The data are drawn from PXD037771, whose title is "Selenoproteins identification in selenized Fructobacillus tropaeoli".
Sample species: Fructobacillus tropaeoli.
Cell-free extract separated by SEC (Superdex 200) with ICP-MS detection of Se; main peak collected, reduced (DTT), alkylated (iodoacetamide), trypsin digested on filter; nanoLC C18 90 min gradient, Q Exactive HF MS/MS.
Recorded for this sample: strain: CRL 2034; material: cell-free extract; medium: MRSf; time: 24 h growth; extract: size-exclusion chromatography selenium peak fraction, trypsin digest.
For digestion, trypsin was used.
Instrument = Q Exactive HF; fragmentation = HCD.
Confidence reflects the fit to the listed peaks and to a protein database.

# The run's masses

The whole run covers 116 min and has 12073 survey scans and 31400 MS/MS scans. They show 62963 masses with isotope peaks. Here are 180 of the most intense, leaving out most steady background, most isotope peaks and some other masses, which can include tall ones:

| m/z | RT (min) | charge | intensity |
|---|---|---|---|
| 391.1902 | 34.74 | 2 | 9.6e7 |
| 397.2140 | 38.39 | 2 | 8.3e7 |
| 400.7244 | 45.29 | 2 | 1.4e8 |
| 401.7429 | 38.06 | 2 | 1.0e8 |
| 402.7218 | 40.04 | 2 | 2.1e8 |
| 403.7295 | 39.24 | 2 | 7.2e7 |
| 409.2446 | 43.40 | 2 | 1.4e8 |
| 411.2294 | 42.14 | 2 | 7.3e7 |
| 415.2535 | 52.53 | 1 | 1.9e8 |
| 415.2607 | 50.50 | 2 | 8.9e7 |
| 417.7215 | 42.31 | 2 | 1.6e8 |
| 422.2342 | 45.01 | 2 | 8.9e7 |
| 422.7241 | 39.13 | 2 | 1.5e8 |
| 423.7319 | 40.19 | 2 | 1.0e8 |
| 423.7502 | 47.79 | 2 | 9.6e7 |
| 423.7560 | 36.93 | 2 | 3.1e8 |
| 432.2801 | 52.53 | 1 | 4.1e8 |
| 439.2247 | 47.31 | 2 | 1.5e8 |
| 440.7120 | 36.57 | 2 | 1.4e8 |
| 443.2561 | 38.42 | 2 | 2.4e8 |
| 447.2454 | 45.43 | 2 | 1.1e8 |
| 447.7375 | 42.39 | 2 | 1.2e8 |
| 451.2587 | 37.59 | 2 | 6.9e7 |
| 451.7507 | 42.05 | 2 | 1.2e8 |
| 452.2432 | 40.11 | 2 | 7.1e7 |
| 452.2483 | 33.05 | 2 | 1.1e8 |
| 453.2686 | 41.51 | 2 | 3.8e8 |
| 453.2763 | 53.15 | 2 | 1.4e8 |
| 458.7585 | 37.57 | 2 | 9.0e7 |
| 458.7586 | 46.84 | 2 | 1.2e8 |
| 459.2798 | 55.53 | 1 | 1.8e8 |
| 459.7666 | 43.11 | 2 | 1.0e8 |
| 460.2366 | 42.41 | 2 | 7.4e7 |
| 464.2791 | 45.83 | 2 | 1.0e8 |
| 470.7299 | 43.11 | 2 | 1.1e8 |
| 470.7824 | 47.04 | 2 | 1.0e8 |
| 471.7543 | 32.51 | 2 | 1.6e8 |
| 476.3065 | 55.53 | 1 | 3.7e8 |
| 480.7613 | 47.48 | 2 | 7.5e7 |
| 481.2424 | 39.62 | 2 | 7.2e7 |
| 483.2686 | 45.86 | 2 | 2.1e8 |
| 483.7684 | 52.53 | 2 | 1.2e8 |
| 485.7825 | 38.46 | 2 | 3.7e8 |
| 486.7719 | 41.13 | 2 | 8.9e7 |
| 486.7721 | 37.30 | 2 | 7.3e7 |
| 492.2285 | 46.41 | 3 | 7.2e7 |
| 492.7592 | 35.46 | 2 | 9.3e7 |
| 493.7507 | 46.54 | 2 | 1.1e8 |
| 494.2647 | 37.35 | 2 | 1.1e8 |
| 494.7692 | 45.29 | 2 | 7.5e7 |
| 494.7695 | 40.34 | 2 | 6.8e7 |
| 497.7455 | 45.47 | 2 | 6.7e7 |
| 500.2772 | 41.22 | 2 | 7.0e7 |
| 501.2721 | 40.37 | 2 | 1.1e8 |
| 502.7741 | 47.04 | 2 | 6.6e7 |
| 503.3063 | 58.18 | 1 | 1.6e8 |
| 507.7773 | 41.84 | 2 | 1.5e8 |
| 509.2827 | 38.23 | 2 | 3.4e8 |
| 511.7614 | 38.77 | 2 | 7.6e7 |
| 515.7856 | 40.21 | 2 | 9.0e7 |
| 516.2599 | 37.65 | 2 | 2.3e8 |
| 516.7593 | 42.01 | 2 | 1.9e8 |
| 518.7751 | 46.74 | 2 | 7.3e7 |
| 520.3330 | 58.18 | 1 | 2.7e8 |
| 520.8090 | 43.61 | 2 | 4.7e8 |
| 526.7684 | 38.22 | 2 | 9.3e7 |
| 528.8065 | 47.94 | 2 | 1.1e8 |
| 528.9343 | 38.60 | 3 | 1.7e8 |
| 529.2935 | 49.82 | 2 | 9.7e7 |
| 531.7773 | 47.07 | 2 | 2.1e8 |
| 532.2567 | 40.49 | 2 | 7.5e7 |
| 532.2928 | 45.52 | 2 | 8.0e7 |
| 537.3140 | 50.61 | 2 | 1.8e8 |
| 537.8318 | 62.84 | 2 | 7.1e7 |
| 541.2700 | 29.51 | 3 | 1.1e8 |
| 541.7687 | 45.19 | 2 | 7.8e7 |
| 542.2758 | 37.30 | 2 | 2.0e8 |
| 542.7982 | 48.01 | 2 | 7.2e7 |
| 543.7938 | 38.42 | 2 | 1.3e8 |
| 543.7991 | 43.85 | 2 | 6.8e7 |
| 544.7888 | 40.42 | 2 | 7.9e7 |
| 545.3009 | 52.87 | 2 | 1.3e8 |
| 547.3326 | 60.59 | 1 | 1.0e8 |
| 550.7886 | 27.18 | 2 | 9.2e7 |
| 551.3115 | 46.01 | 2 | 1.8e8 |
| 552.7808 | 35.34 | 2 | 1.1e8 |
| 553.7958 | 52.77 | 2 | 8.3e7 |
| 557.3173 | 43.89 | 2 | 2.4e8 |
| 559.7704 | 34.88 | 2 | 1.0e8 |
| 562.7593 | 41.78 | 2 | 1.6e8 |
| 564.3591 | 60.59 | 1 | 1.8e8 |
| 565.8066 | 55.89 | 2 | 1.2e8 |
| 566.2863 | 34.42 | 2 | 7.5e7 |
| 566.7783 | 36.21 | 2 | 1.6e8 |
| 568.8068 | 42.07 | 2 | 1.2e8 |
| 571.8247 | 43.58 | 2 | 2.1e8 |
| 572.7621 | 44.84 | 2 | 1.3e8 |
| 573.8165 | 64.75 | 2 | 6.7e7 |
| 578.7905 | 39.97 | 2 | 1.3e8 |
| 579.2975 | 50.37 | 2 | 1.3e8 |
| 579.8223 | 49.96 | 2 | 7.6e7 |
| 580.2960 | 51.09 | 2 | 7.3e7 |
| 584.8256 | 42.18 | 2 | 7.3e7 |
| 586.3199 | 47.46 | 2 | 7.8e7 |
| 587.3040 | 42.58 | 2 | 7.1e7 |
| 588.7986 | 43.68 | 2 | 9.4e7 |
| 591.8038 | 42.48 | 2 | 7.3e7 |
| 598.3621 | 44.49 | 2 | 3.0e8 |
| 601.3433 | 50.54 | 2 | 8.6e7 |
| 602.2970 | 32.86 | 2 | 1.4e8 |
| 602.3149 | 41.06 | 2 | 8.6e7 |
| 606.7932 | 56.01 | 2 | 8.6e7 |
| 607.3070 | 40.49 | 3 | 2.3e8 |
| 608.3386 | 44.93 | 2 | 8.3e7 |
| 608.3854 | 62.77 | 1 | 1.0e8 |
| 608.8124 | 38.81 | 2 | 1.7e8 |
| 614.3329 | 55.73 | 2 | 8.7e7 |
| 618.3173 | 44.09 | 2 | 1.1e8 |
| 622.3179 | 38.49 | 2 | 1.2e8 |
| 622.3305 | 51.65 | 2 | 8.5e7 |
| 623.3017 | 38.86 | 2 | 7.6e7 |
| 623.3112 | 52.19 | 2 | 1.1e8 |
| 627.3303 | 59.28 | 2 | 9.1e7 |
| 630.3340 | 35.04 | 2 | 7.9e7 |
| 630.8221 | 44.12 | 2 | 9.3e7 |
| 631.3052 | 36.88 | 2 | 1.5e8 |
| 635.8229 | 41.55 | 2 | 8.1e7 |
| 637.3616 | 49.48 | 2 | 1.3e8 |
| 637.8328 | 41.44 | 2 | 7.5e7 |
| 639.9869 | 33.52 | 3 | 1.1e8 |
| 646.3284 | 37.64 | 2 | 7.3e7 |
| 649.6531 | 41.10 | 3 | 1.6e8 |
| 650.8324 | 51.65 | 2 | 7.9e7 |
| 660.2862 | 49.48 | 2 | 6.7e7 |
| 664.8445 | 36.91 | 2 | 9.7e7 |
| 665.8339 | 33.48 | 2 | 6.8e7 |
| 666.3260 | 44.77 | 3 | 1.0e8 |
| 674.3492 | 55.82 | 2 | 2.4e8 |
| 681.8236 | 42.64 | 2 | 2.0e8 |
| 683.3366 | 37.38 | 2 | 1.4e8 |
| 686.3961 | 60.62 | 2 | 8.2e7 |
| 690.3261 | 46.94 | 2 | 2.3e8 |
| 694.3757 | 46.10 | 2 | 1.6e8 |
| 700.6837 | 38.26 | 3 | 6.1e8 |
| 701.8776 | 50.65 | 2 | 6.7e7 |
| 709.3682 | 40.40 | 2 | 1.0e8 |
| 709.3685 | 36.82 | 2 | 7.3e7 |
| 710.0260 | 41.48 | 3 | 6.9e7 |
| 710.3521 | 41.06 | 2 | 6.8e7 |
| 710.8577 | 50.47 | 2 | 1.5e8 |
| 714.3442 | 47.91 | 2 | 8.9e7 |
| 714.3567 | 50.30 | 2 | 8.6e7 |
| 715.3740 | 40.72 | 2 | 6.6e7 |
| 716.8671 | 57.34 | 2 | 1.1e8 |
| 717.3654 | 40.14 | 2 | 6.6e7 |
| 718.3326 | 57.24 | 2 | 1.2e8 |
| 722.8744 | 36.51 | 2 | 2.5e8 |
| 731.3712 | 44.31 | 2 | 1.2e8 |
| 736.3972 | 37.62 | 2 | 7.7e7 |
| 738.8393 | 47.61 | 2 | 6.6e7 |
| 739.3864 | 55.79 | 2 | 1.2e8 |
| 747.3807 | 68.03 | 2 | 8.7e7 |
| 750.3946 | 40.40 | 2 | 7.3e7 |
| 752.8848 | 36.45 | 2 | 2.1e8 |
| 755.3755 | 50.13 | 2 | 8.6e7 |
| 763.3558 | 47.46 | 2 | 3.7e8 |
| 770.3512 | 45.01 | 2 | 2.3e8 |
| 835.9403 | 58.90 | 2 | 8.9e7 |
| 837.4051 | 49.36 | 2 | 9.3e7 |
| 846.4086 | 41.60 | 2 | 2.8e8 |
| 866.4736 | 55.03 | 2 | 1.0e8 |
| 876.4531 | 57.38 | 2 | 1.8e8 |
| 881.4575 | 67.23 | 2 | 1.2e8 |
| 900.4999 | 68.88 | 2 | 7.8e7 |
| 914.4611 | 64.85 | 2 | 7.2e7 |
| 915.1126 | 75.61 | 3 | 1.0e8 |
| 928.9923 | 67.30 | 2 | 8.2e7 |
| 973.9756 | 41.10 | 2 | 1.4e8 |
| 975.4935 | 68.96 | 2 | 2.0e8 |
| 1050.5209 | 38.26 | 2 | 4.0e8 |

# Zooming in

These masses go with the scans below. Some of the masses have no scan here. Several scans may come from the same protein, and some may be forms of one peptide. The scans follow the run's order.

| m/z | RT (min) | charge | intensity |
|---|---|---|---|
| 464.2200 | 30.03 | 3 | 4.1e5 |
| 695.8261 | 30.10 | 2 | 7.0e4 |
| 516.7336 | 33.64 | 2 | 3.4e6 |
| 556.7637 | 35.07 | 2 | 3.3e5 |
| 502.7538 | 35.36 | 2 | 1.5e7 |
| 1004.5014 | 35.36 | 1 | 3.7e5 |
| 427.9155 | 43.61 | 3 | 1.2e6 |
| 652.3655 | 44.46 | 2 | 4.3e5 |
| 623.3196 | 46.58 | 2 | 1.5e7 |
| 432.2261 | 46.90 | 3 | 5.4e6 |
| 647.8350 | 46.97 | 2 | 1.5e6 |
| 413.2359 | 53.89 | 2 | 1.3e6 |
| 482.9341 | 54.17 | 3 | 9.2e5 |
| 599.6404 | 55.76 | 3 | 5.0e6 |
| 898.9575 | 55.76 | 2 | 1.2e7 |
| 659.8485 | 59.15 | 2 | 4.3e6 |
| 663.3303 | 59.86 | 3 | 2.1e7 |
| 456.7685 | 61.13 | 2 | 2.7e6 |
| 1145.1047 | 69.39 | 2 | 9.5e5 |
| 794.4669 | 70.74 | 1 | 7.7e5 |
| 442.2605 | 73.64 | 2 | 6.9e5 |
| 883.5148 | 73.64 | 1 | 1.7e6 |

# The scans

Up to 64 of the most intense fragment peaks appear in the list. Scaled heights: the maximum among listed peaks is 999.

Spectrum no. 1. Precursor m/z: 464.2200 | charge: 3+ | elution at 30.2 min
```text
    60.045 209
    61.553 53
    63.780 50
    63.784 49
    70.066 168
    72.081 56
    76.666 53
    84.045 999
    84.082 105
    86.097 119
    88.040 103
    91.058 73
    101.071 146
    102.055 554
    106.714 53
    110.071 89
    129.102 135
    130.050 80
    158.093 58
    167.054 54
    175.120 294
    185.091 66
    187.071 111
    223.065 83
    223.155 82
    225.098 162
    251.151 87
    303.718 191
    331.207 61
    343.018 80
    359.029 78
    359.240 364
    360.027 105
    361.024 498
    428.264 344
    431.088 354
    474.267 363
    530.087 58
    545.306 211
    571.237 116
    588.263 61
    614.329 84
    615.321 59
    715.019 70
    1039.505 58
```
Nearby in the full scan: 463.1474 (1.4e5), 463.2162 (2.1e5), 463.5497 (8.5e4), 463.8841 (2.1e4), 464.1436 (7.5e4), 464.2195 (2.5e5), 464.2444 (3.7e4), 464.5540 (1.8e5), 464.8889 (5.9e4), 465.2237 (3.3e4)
Peak labels: 84.045 is immonium E-18 | 84.082 is immonium K-17 | 86.097 is immonium L/I | 88.040 is immonium D | 101.071 is immonium Q | 102.055 is a1 | 158.093 is y1-17 | 175.120 is y1 | 359.240 is y3 | 474.267 is y4 | 545.306 is y5 | 571.237 is b5-18
Proposed peptides: {"ETKDDQEADALR": 0.90}

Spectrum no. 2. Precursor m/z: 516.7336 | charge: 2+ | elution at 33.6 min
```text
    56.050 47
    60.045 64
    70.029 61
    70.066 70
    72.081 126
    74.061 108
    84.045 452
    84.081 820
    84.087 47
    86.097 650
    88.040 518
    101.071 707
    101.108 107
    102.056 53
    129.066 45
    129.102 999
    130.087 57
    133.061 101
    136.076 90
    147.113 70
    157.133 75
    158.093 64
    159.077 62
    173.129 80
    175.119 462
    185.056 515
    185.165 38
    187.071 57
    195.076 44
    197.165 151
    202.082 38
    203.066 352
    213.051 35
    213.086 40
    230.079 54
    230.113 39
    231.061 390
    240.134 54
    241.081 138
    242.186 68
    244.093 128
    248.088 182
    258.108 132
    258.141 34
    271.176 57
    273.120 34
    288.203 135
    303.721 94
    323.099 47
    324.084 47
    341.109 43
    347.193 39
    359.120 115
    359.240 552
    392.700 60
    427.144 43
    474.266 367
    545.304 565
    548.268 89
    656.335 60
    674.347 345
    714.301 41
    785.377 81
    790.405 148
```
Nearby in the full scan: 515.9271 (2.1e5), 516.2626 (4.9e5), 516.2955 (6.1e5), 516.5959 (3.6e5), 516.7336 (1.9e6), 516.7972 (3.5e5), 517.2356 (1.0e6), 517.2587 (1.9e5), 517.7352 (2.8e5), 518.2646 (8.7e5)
Compared with scan 1, this peptide measures about 358.19 Da lighter. The peaks in common include that scan's y1, y3, y4 and y5.
Peak labels: 84.045 is immonium E-18 | 86.097 is immonium L/I | 88.040 is a1 | 101.071 is immonium Q | 102.056 is immonium E | 158.093 is y1-17 | 159.077 is int(AD-28) | 175.119 is y1 | 187.071 is int(AD) | 203.066 is a2 | 213.051 is b2-18 | 230.113 is int(QE-28) | 231.061 is b2 | 244.093 is int(DQ) | 258.108 is int(QE) | 271.176 is y2-17 | 288.203 is y2 | 341.109 is b3-18 | 359.120 is b3 | 359.240 is y3 | 392.700 is y7-18^2 | 474.266 is y4 | 545.304 is y5 | 656.335 is y6-18 | 674.347 is y6 | 785.377 is y7-17
Proposed peptides: {"DDQEADALR": 0.99}

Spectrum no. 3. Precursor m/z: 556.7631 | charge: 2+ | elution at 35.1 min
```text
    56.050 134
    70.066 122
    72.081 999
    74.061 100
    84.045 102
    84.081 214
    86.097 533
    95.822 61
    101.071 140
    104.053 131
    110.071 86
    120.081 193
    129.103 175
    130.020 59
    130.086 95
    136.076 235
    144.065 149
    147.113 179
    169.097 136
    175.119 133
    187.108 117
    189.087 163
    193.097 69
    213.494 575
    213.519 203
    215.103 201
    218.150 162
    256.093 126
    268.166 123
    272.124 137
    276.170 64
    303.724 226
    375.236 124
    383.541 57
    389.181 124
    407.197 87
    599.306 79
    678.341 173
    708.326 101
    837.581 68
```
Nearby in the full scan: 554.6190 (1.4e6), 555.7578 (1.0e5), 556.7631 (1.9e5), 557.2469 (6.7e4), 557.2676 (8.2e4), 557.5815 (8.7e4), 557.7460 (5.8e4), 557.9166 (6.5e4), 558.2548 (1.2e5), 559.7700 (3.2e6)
Peak labels: 72.081 is immonium V | 74.061 is immonium T | 136.076 is immonium Y | 175.119 is y1 | 187.108 is a2 | 215.103 is b2 | 272.124 is b3 | 276.170 is y2 | 375.236 is y3 | 678.341 is y6
Proposed peptides: {"VDGYTSDVTR": 0.85}

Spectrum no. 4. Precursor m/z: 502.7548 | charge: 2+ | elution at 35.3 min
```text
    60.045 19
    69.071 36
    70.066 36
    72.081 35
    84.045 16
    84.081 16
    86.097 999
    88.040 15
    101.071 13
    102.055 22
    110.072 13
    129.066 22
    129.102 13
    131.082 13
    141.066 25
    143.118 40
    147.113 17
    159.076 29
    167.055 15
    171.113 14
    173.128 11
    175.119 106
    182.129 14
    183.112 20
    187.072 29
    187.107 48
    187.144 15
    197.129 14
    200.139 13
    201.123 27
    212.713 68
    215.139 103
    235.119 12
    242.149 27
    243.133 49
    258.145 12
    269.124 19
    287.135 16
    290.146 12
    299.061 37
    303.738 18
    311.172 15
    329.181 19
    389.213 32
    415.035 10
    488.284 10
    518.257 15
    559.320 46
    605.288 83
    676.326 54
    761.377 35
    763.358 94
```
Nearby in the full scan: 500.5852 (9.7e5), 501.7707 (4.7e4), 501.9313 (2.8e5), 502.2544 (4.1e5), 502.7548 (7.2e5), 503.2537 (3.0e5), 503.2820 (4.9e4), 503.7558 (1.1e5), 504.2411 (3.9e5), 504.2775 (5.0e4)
Peak labels: 60.045 is immonium S | 72.081 is immonium V | 84.045 is immonium E-18 | 86.097 is immonium L/I | 88.040 is immonium D | 101.071 is a2 | 102.055 is immonium E | 129.066 is b2 | 131.082 is int(SA-28) | 141.066 is int(SA-18) | 143.118 is int(GI-28) | 159.076 is int(SA) | 171.113 is int(GI) | 173.128 is int(IS-28) | 175.119 is y1 | 183.112 is int(IS-18) | 201.123 is int(IS) | 242.149 is b3 | 258.145 is int(GIS) | 290.146 is y2 | 311.172 is b4-18 | 329.181 is b4 | 389.213 is y3 | 518.257 is y4 | 605.288 is y5 | 676.326 is y6 | 763.358 is y7
Proposed peptides: {"AGISASEVDR": 0.99}

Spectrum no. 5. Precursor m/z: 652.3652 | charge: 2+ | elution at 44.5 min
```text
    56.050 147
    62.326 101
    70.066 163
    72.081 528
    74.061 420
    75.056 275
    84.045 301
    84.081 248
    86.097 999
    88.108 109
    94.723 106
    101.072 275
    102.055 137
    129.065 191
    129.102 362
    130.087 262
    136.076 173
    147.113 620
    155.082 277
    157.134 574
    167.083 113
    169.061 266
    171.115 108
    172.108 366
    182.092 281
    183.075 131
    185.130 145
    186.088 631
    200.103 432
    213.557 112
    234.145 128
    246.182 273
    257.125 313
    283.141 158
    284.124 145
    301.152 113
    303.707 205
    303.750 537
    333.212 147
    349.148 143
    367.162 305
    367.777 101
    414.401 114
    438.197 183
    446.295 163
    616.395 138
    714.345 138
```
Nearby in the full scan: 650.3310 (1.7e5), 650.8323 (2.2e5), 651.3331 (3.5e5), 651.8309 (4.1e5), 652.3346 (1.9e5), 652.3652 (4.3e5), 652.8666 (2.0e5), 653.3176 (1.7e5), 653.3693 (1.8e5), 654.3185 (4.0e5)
Peak labels: 72.081 is immonium V | 74.061 is immonium T | 84.045 is immonium Q-17 | 84.081 is immonium K-17 | 86.097 is immonium L/I | 101.072 is a1 | 129.102 is y1-18 | 130.087 is y1-17 | 147.113 is y1 | 172.108 is a2 | 182.092 is b2-18 | 183.075 is b2-17 | 200.103 is b2 | 246.182 is y2 | 283.141 is b3-18 | 284.124 is b3-17 | 301.152 is b3 | 333.212 is y3 | 446.295 is y4 | 616.395 is y6
Proposed peptides: {"QATTAQSGILSVK": 0.99}

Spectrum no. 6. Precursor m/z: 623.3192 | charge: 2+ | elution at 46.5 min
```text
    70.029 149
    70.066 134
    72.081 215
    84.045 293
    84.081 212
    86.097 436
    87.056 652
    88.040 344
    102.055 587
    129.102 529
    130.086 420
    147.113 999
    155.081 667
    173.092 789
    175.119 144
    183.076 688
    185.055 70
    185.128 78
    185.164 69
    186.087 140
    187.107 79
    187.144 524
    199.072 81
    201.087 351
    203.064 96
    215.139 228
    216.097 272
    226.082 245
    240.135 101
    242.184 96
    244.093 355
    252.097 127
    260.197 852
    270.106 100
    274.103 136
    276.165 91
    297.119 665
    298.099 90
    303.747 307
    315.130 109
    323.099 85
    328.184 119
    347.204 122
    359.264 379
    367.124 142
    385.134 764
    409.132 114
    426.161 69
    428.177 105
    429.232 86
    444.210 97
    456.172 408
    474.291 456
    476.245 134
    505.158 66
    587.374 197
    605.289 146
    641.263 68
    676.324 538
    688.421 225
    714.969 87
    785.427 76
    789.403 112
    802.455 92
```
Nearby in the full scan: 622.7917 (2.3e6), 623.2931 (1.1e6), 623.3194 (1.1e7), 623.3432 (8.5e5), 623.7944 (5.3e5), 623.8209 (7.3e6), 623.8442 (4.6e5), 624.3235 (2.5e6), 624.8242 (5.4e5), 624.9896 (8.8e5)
Peak labels: 72.081 is immonium V | 84.045 is immonium E-18 | 84.081 is immonium K-17 | 86.097 is immonium L/I | 87.056 is immonium N | 88.040 is immonium D | 102.055 is a1 | 129.102 is y1-18 | 130.086 is y1-17 | 147.113 is y1 | 173.092 is a2 | 183.076 is b2-18 | 186.087 is int(AN) | 187.144 is int(TI-28) | 201.087 is b2 | 215.139 is int(TI) | 216.097 is int(NT) | 226.082 is int(NE-18) | 242.184 is y2-18 | 244.093 is int(NE) | 260.197 is y2 | 297.119 is b3-18 | 298.099 is b3-17 | 315.130 is b3 | 328.184 is int(IDV) | 359.264 is y3 | 426.161 is b4-18 | 429.232 is int(TIDV) | 444.210 is int(NTID) | 474.291 is y4 | 587.374 is y5 | 688.421 is y6
Proposed peptides: {"EANENTIDVLK": 0.99}

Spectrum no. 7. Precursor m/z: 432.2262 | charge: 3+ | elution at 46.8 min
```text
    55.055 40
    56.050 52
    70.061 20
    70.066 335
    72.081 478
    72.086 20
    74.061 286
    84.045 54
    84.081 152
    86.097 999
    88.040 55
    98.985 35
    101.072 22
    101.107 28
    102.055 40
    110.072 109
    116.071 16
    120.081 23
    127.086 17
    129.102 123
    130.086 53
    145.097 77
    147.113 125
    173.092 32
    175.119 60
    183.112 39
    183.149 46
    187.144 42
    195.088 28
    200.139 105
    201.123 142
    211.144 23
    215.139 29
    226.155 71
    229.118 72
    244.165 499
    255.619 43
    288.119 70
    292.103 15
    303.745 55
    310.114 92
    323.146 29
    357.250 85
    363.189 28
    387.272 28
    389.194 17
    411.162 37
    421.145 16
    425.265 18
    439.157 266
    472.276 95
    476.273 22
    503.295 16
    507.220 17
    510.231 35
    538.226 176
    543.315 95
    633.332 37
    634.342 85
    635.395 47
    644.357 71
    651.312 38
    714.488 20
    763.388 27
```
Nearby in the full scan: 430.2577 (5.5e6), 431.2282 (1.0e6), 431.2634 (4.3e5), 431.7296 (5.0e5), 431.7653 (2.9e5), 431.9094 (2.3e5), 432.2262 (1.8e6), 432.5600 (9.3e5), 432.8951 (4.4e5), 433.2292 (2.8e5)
Peak labels: 70.066 is immonium P | 72.081 is immonium V | 74.061 is y1^2 | 84.045 is immonium E-18 | 84.081 is immonium K-17 | 86.097 is immonium L/I | 88.040 is a1 | 101.107 is immonium K | 102.055 is immonium E | 110.072 is immonium H | 129.102 is y1-18 | 130.086 is y1-17 | 145.097 is int(TA-28) | 147.113 is y1 | 173.092 is int(TA) | 183.149 is int(LP-28) | 187.144 is int(LT-28) | 195.088 is int(GH) | 201.123 is int(EV-28) | 211.144 is int(LP) | 215.139 is int(LT) | 226.155 is y2-18 | 229.118 is int(EV) | 244.165 is y2 | 288.119 is int(TAD) | 292.103 is b3-18 | 310.114 is b3 | 357.250 is y3 | 411.162 is a4 | 421.145 is b4-18 | 439.157 is b4 | 472.276 is y4 | 510.231 is a5 | 538.226 is b5 | 543.315 is y5 | 644.357 is y6 | 651.312 is b6
Proposed peptides: {"DGHEVLTADLPK": 0.99}

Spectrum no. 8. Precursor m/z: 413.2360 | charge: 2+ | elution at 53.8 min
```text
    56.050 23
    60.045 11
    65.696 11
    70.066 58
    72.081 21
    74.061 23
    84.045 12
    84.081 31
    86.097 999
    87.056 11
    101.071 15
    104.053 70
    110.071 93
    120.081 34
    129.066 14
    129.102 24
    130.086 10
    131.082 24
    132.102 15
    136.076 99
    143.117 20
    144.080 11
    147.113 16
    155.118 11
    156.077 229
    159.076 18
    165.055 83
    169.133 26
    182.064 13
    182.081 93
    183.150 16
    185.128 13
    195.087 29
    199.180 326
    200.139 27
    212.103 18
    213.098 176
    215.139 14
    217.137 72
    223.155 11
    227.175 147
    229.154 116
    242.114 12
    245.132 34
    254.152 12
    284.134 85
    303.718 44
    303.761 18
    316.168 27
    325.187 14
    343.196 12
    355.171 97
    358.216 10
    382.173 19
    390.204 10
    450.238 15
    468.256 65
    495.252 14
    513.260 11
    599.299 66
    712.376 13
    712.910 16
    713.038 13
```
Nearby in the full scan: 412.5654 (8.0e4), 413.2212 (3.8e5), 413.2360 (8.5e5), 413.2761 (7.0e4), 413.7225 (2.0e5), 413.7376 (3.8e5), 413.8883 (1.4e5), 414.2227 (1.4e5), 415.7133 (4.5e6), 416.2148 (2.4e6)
Peak labels: nothing assigned
Proposed peptides: not identified

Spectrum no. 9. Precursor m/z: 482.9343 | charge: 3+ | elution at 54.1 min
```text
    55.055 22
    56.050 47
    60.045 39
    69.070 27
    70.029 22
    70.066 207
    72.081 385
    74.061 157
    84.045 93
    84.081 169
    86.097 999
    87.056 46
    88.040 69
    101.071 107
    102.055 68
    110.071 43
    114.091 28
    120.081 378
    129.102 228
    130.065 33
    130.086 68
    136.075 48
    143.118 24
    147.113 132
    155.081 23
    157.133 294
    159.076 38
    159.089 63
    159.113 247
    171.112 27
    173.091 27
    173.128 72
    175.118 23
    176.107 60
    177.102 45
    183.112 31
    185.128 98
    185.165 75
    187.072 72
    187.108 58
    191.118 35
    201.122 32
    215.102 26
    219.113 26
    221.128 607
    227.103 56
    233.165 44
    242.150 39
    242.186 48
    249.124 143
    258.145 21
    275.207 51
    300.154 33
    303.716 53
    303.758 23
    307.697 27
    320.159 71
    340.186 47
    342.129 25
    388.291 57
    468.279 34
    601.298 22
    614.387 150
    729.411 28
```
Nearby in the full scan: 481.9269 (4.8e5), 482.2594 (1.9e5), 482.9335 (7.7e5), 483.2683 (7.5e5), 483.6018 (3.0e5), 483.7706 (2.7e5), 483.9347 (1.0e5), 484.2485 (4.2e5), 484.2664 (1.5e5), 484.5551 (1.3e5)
Peak labels: 70.066 is immonium P | 72.081 is immonium V | 74.061 is y1^2 | 84.045 is immonium E-18 | 84.081 is immonium K-17 | 86.097 is immonium L/I | 88.040 is immonium D | 102.055 is immonium E | 120.081 is immonium F | 129.102 is y1-18 | 130.086 is y1-17 | 143.118 is int(LG-28) | 147.113 is y1 | 157.133 is int(AL-28) | 159.076 is int(GE-28) | 171.112 is int(LG) | 185.128 is int(AL) | 187.072 is int(GE) | 187.108 is int(VD-28) | 191.118 is int(FA-28) | 215.102 is int(VD) | 219.113 is int(FA) | 221.128 is a2 | 227.103 is int(PE) | 242.150 is int(ALG) | 242.186 is int(LK) | 249.124 is b2 | 275.207 is y2 | 300.154 is int(LGE) | 307.697 is y5^2 | 320.159 is b3 | 340.186 is int(PEL) | 342.129 is int(DPE) | 388.291 is y3 | 468.279 is int(PELK) | 601.298 is b6-18 | 614.387 is y5 | 729.411 is y6
Proposed peptides: {"TFALGEVDPELKK": 0.99}

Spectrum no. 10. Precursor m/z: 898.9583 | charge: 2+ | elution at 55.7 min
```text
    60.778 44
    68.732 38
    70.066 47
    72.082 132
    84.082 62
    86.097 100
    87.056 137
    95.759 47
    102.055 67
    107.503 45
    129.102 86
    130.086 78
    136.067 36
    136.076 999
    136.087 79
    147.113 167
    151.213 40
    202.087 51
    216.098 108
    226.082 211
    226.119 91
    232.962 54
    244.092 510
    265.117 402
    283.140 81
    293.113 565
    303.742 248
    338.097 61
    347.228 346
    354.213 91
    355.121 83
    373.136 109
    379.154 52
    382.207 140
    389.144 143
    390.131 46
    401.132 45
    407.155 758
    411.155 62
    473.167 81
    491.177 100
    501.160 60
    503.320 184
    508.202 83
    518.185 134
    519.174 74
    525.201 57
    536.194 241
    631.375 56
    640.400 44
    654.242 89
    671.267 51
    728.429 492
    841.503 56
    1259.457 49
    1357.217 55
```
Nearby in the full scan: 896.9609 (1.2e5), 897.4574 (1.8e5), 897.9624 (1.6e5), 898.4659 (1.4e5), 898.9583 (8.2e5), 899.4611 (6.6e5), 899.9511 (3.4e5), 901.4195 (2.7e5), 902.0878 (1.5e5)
Peak labels: 70.066 is immonium P | 72.082 is immonium V | 84.082 is immonium K-17 | 86.097 is immonium L/I | 87.056 is immonium N | 102.055 is immonium E | 129.102 is y1-18 | 130.086 is y1-17 | 136.076 is immonium Y | 147.113 is y1 | 216.098 is int(EN-28) | 226.082 is int(EN-18) | 226.119 is int(PQ) | 244.092 is int(EN) | 265.117 is a2 | 283.140 is int(PQG) | 293.113 is b2 | 347.228 is y3 | 355.121 is int(ENE-18) | 373.136 is int(ENE) | 382.207 is int(PQGV) | 389.144 is b3-18 | 390.131 is b3-17 | 407.155 is b3 | 503.320 is y5 | 508.202 is a4 | 518.185 is b4-18 | 519.174 is b4-17 | 536.194 is b4 | 631.375 is y6 | 728.429 is y7 | 841.503 is y8
Proposed peptides: {"YENEYVGTLPQGVSLK": 0.99}

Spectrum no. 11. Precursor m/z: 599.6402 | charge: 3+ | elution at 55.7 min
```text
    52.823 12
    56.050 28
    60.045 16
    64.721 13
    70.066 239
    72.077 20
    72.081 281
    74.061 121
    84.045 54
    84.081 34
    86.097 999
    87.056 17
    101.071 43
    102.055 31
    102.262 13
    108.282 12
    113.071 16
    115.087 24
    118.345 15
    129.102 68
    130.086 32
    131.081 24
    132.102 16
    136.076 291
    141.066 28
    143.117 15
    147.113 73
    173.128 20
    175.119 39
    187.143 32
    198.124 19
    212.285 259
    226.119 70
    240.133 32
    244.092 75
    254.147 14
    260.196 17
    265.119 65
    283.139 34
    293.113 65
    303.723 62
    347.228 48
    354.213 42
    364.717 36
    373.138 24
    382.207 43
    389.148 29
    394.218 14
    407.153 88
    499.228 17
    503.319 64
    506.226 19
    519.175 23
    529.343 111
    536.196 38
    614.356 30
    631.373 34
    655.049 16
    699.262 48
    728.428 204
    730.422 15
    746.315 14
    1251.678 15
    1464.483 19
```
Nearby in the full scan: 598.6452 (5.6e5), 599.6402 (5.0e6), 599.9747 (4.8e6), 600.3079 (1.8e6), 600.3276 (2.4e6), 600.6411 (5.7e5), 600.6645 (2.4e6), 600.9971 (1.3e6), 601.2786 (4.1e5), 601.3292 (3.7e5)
The same neutral mass as scan 10, at another charge and at about the same time. Recurring here: that scan's b2, b3, b4, y1, y3, y5, y6 and y7.
Peak labels: 60.045 is immonium S | 70.066 is immonium P | 72.081 is immonium V | 74.061 is y1^2 | 84.045 is immonium E-18 | 84.081 is immonium K-17 | 86.097 is immonium L/I | 87.056 is immonium N | 101.071 is immonium Q | 102.055 is immonium E | 129.102 is y1-18 | 130.086 is y1-17 | 136.076 is immonium Y | 147.113 is y1 | 198.124 is int(PQ-28) | 226.119 is int(PQ) | 244.092 is int(EN) | 260.196 is y2 | 265.119 is a2 | 283.139 is int(PQG) | 293.113 is b2 | 347.228 is y3 | 364.717 is y7^2 | 373.138 is int(ENE) | 382.207 is int(PQGV) | 389.148 is b3-18 | 407.153 is b3 | 503.319 is y5 | 506.226 is int(NEYV) | 519.175 is b4-17 | 536.196 is b4 | 614.356 is y6-17 | 631.373 is y6 | 699.262 is b5 | 728.428 is y7
Proposed peptides: {"YENEYVGTLPQGVSLK": 0.99}

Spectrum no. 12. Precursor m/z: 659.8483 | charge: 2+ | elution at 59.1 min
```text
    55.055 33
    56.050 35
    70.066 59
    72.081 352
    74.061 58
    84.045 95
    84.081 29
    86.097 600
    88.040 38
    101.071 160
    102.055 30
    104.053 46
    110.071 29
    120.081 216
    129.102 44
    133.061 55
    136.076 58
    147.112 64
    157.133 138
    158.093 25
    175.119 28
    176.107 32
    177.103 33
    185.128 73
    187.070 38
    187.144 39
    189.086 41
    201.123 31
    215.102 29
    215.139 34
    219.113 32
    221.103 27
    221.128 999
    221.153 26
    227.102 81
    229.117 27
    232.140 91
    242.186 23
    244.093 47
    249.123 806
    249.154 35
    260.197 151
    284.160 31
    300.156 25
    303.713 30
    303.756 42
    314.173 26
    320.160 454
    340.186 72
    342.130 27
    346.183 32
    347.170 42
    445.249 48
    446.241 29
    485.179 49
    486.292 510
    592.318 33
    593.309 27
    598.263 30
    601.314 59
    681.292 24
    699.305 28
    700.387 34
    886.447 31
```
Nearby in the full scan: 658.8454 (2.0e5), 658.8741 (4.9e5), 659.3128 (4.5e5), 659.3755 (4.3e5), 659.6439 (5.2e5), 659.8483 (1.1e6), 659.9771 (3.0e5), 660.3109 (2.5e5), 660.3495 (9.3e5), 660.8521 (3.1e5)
Relative to scan 9, the neutral mass is about 128.10 Da lighter. Shared peaks include that scan's b2, b3 and y1. Shifted by that mass: scan 9's y3 to 260.197 (y2 here), y5 to 486.292 (y4 here), y6 to 601.314 (y5 here).
Peak labels: 70.066 is immonium P | 72.081 is immonium V | 74.061 is a1 | 84.045 is immonium E-18 | 84.081 is immonium K-17 | 86.097 is immonium L/I | 88.040 is immonium D | 102.055 is immonium E | 120.081 is immonium F | 129.102 is y1-18 | 147.112 is y1 | 157.133 is int(AL-28) | 185.128 is int(AL) | 187.070 is int(GE) | 201.123 is int(EV-28) | 215.102 is int(VD) | 219.113 is int(FA) | 221.128 is a2 | 227.102 is int(PE) | 229.117 is int(EV) | 242.186 is y2-18 | 249.123 is b2 | 260.197 is y2 | 300.156 is int(LGE) | 320.160 is b3 | 340.186 is int(PEL) | 342.130 is int(DPE) | 486.292 is y4 | 601.314 is y5 | 700.387 is y6 | 886.447 is y8
Proposed peptides: {"TFALGEVDPELK": 0.99}

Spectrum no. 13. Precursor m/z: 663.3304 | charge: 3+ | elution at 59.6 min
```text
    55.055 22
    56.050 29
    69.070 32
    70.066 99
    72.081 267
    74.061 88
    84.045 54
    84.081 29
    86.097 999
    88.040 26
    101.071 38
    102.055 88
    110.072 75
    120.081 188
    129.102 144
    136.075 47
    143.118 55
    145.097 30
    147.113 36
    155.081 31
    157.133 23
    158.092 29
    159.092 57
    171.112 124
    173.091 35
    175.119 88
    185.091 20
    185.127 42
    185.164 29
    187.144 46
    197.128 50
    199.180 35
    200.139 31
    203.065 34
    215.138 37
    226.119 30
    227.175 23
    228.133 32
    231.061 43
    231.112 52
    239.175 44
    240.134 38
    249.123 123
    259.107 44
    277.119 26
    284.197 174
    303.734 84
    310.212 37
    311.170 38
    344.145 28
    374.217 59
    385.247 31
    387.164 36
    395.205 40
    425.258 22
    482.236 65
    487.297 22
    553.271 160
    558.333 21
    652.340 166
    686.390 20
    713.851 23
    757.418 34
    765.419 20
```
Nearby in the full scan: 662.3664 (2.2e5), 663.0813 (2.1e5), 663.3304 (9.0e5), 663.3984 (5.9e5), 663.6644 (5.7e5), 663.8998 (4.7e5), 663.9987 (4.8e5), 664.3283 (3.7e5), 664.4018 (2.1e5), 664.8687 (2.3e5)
Peak labels: 70.066 is immonium P | 72.081 is immonium V | 74.061 is immonium T | 84.045 is immonium E-18 | 84.081 is immonium K-17 | 86.097 is immonium L/I | 102.055 is a1 | 120.081 is immonium F | 136.075 is immonium Y | 158.092 is y1-17 | 175.119 is y1 | 185.091 is int(PS) | 187.144 is int(TI-28) | 197.128 is int(TI-18) | 215.138 is int(TI) | 249.123 is a2 | 259.107 is b2-18 | 277.119 is b2 | 374.217 is y7-18^2 | 385.247 is int(TIVA) | 387.164 is b4-18 | 395.205 is y3 | 482.236 is y4 | 553.271 is y5 | 652.340 is y6 | 765.419 is y7
Proposed peptides: {"EFGAEKPSFETIVASGYR": 0.90}
Probable co-eluting peptide: VAIITAAQALAQR, charge 2, m/z 663.40; its peaks: 171.112 is b2 | 284.197 is b3 | 487.297 is y4 | 558.333 is y5 | 686.390 is y6

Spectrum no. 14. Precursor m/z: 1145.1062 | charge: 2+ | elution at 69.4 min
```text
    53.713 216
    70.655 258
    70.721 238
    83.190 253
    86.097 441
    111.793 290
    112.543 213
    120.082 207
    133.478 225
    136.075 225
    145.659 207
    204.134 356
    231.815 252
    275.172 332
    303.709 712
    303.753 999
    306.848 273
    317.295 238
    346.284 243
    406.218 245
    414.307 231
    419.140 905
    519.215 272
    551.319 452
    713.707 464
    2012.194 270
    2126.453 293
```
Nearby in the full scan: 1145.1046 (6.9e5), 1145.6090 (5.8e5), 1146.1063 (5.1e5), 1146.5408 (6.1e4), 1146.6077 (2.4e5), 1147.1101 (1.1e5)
Peak labels: 86.097 is immonium L/I | 136.075 is immonium Y | 204.134 is y2 | 275.172 is y3 | 419.140 is b4 | 551.319 is y5
Proposed peptides: {"SSDEVQVGNLLTVEPGIYLAGK": 0.60}

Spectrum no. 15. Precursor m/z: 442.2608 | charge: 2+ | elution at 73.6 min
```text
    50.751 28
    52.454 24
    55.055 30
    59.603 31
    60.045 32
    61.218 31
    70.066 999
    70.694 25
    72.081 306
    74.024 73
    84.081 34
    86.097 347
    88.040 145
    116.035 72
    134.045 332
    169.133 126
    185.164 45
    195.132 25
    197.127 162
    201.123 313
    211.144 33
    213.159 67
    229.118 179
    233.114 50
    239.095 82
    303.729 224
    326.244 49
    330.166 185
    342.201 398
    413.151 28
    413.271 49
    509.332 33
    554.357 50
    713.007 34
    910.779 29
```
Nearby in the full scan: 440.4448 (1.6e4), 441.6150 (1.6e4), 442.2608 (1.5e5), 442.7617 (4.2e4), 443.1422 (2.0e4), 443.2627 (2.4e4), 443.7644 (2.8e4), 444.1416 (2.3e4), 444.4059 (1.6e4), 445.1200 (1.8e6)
Peak labels: 70.066 is immonium P | 72.081 is immonium V | 86.097 is immonium L/I | 88.040 is a1 | 116.035 is y1-18 | 134.045 is y1 | 169.133 is int(PV-28) | 185.164 is int(IV-28) | 197.127 is int(PV) | 201.123 is a2 | 211.144 is int(LP) | 213.159 is int(IV) | 229.118 is b2 | 233.114 is y2 | 326.244 is int(LIV) | 330.166 is y3 | 342.201 is b3 | 554.357 is b5
Proposed peptides: {"DLIVLPVD": 0.99}

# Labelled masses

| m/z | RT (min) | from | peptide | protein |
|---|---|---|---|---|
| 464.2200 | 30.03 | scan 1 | ETKDDQEADALR | Xaa-Pro aminopeptidase (PepP) (A0ABN9YP97) |
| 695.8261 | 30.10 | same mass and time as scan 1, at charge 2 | ETKDDQEADALR | Xaa-Pro aminopeptidase (PepP) (A0ABN9YP97) |
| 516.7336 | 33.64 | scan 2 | DDQEADALR | Xaa-Pro aminopeptidase (PepP) (A0ABN9YP97) |
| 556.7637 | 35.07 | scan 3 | VDGYTSDVTR | Xaa-Pro aminopeptidase (PepP) (A0ABN9YP97) |
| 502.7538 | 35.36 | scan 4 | AGISASEVDR | Xaa-Pro aminopeptidase (PepP) (A0ABN9YP97) |
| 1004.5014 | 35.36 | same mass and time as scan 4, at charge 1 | AGISASEVDR | Xaa-Pro aminopeptidase (PepP) (A0ABN9YP97) |
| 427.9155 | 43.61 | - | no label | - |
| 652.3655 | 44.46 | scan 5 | QATTAQSGILSVK | LytR/AlgR family (LytT) (A0ABN9YXU1) |
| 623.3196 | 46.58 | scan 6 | EANENTIDVLK | Xaa-Pro aminopeptidase (PepP) (A0ABN9YP97) |
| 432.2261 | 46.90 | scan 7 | DGHEVLTADLPK | Xaa-Pro aminopeptidase (PepP) (A0ABN9YP97) |
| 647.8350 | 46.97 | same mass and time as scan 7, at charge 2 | DGHEVLTADLPK | Xaa-Pro aminopeptidase (PepP) (A0ABN9YP97) |
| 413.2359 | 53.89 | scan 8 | no label | - |
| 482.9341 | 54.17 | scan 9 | TFALGEVDPELKK | Xaa-Pro aminopeptidase (PepP) (A0ABN9YP97) |
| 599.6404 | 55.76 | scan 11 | YENEYVGTLPQGVSLK | Xaa-Pro aminopeptidase (PepP) (A0ABN9YP97) |
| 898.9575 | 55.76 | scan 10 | YENEYVGTLPQGVSLK | Xaa-Pro aminopeptidase (PepP) (A0ABN9YP97) |
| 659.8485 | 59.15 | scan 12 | TFALGEVDPELK | Xaa-Pro aminopeptidase (PepP) (A0ABN9YP97) |
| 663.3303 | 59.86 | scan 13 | EFGAEKPSFETIVASGYR | Xaa-Pro aminopeptidase (PepP) (A0ABN9YP97) |
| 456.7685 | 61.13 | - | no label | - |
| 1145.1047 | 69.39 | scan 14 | SSDEVQVGNLLTVEPGIYLAGK (uncertain) | Xaa-Pro aminopeptidase (PepP) (A0ABN9YP97), if the peptide is right |
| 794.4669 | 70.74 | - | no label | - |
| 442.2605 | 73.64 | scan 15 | DLIVLPVD | Xaa-Pro aminopeptidase (PepP) (A0ABN9YP97) |
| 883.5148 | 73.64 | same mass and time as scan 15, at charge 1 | DLIVLPVD | Xaa-Pro aminopeptidase (PepP) (A0ABN9YP97) |

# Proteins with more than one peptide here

- Scans 1, 2, 3, 4, 6, 7, 9, 10, 11, 12, 13 and 15: 11 peptides of Xaa-Pro aminopeptidase (PepP) (R53137_KAKDMLNK_00595, A0ABN9YP97). These scans cover residues 61-76, 133-144, 180-197, 224-246, 253-273 and 345-364 of its 364 residues. Scan 14 may belong here too.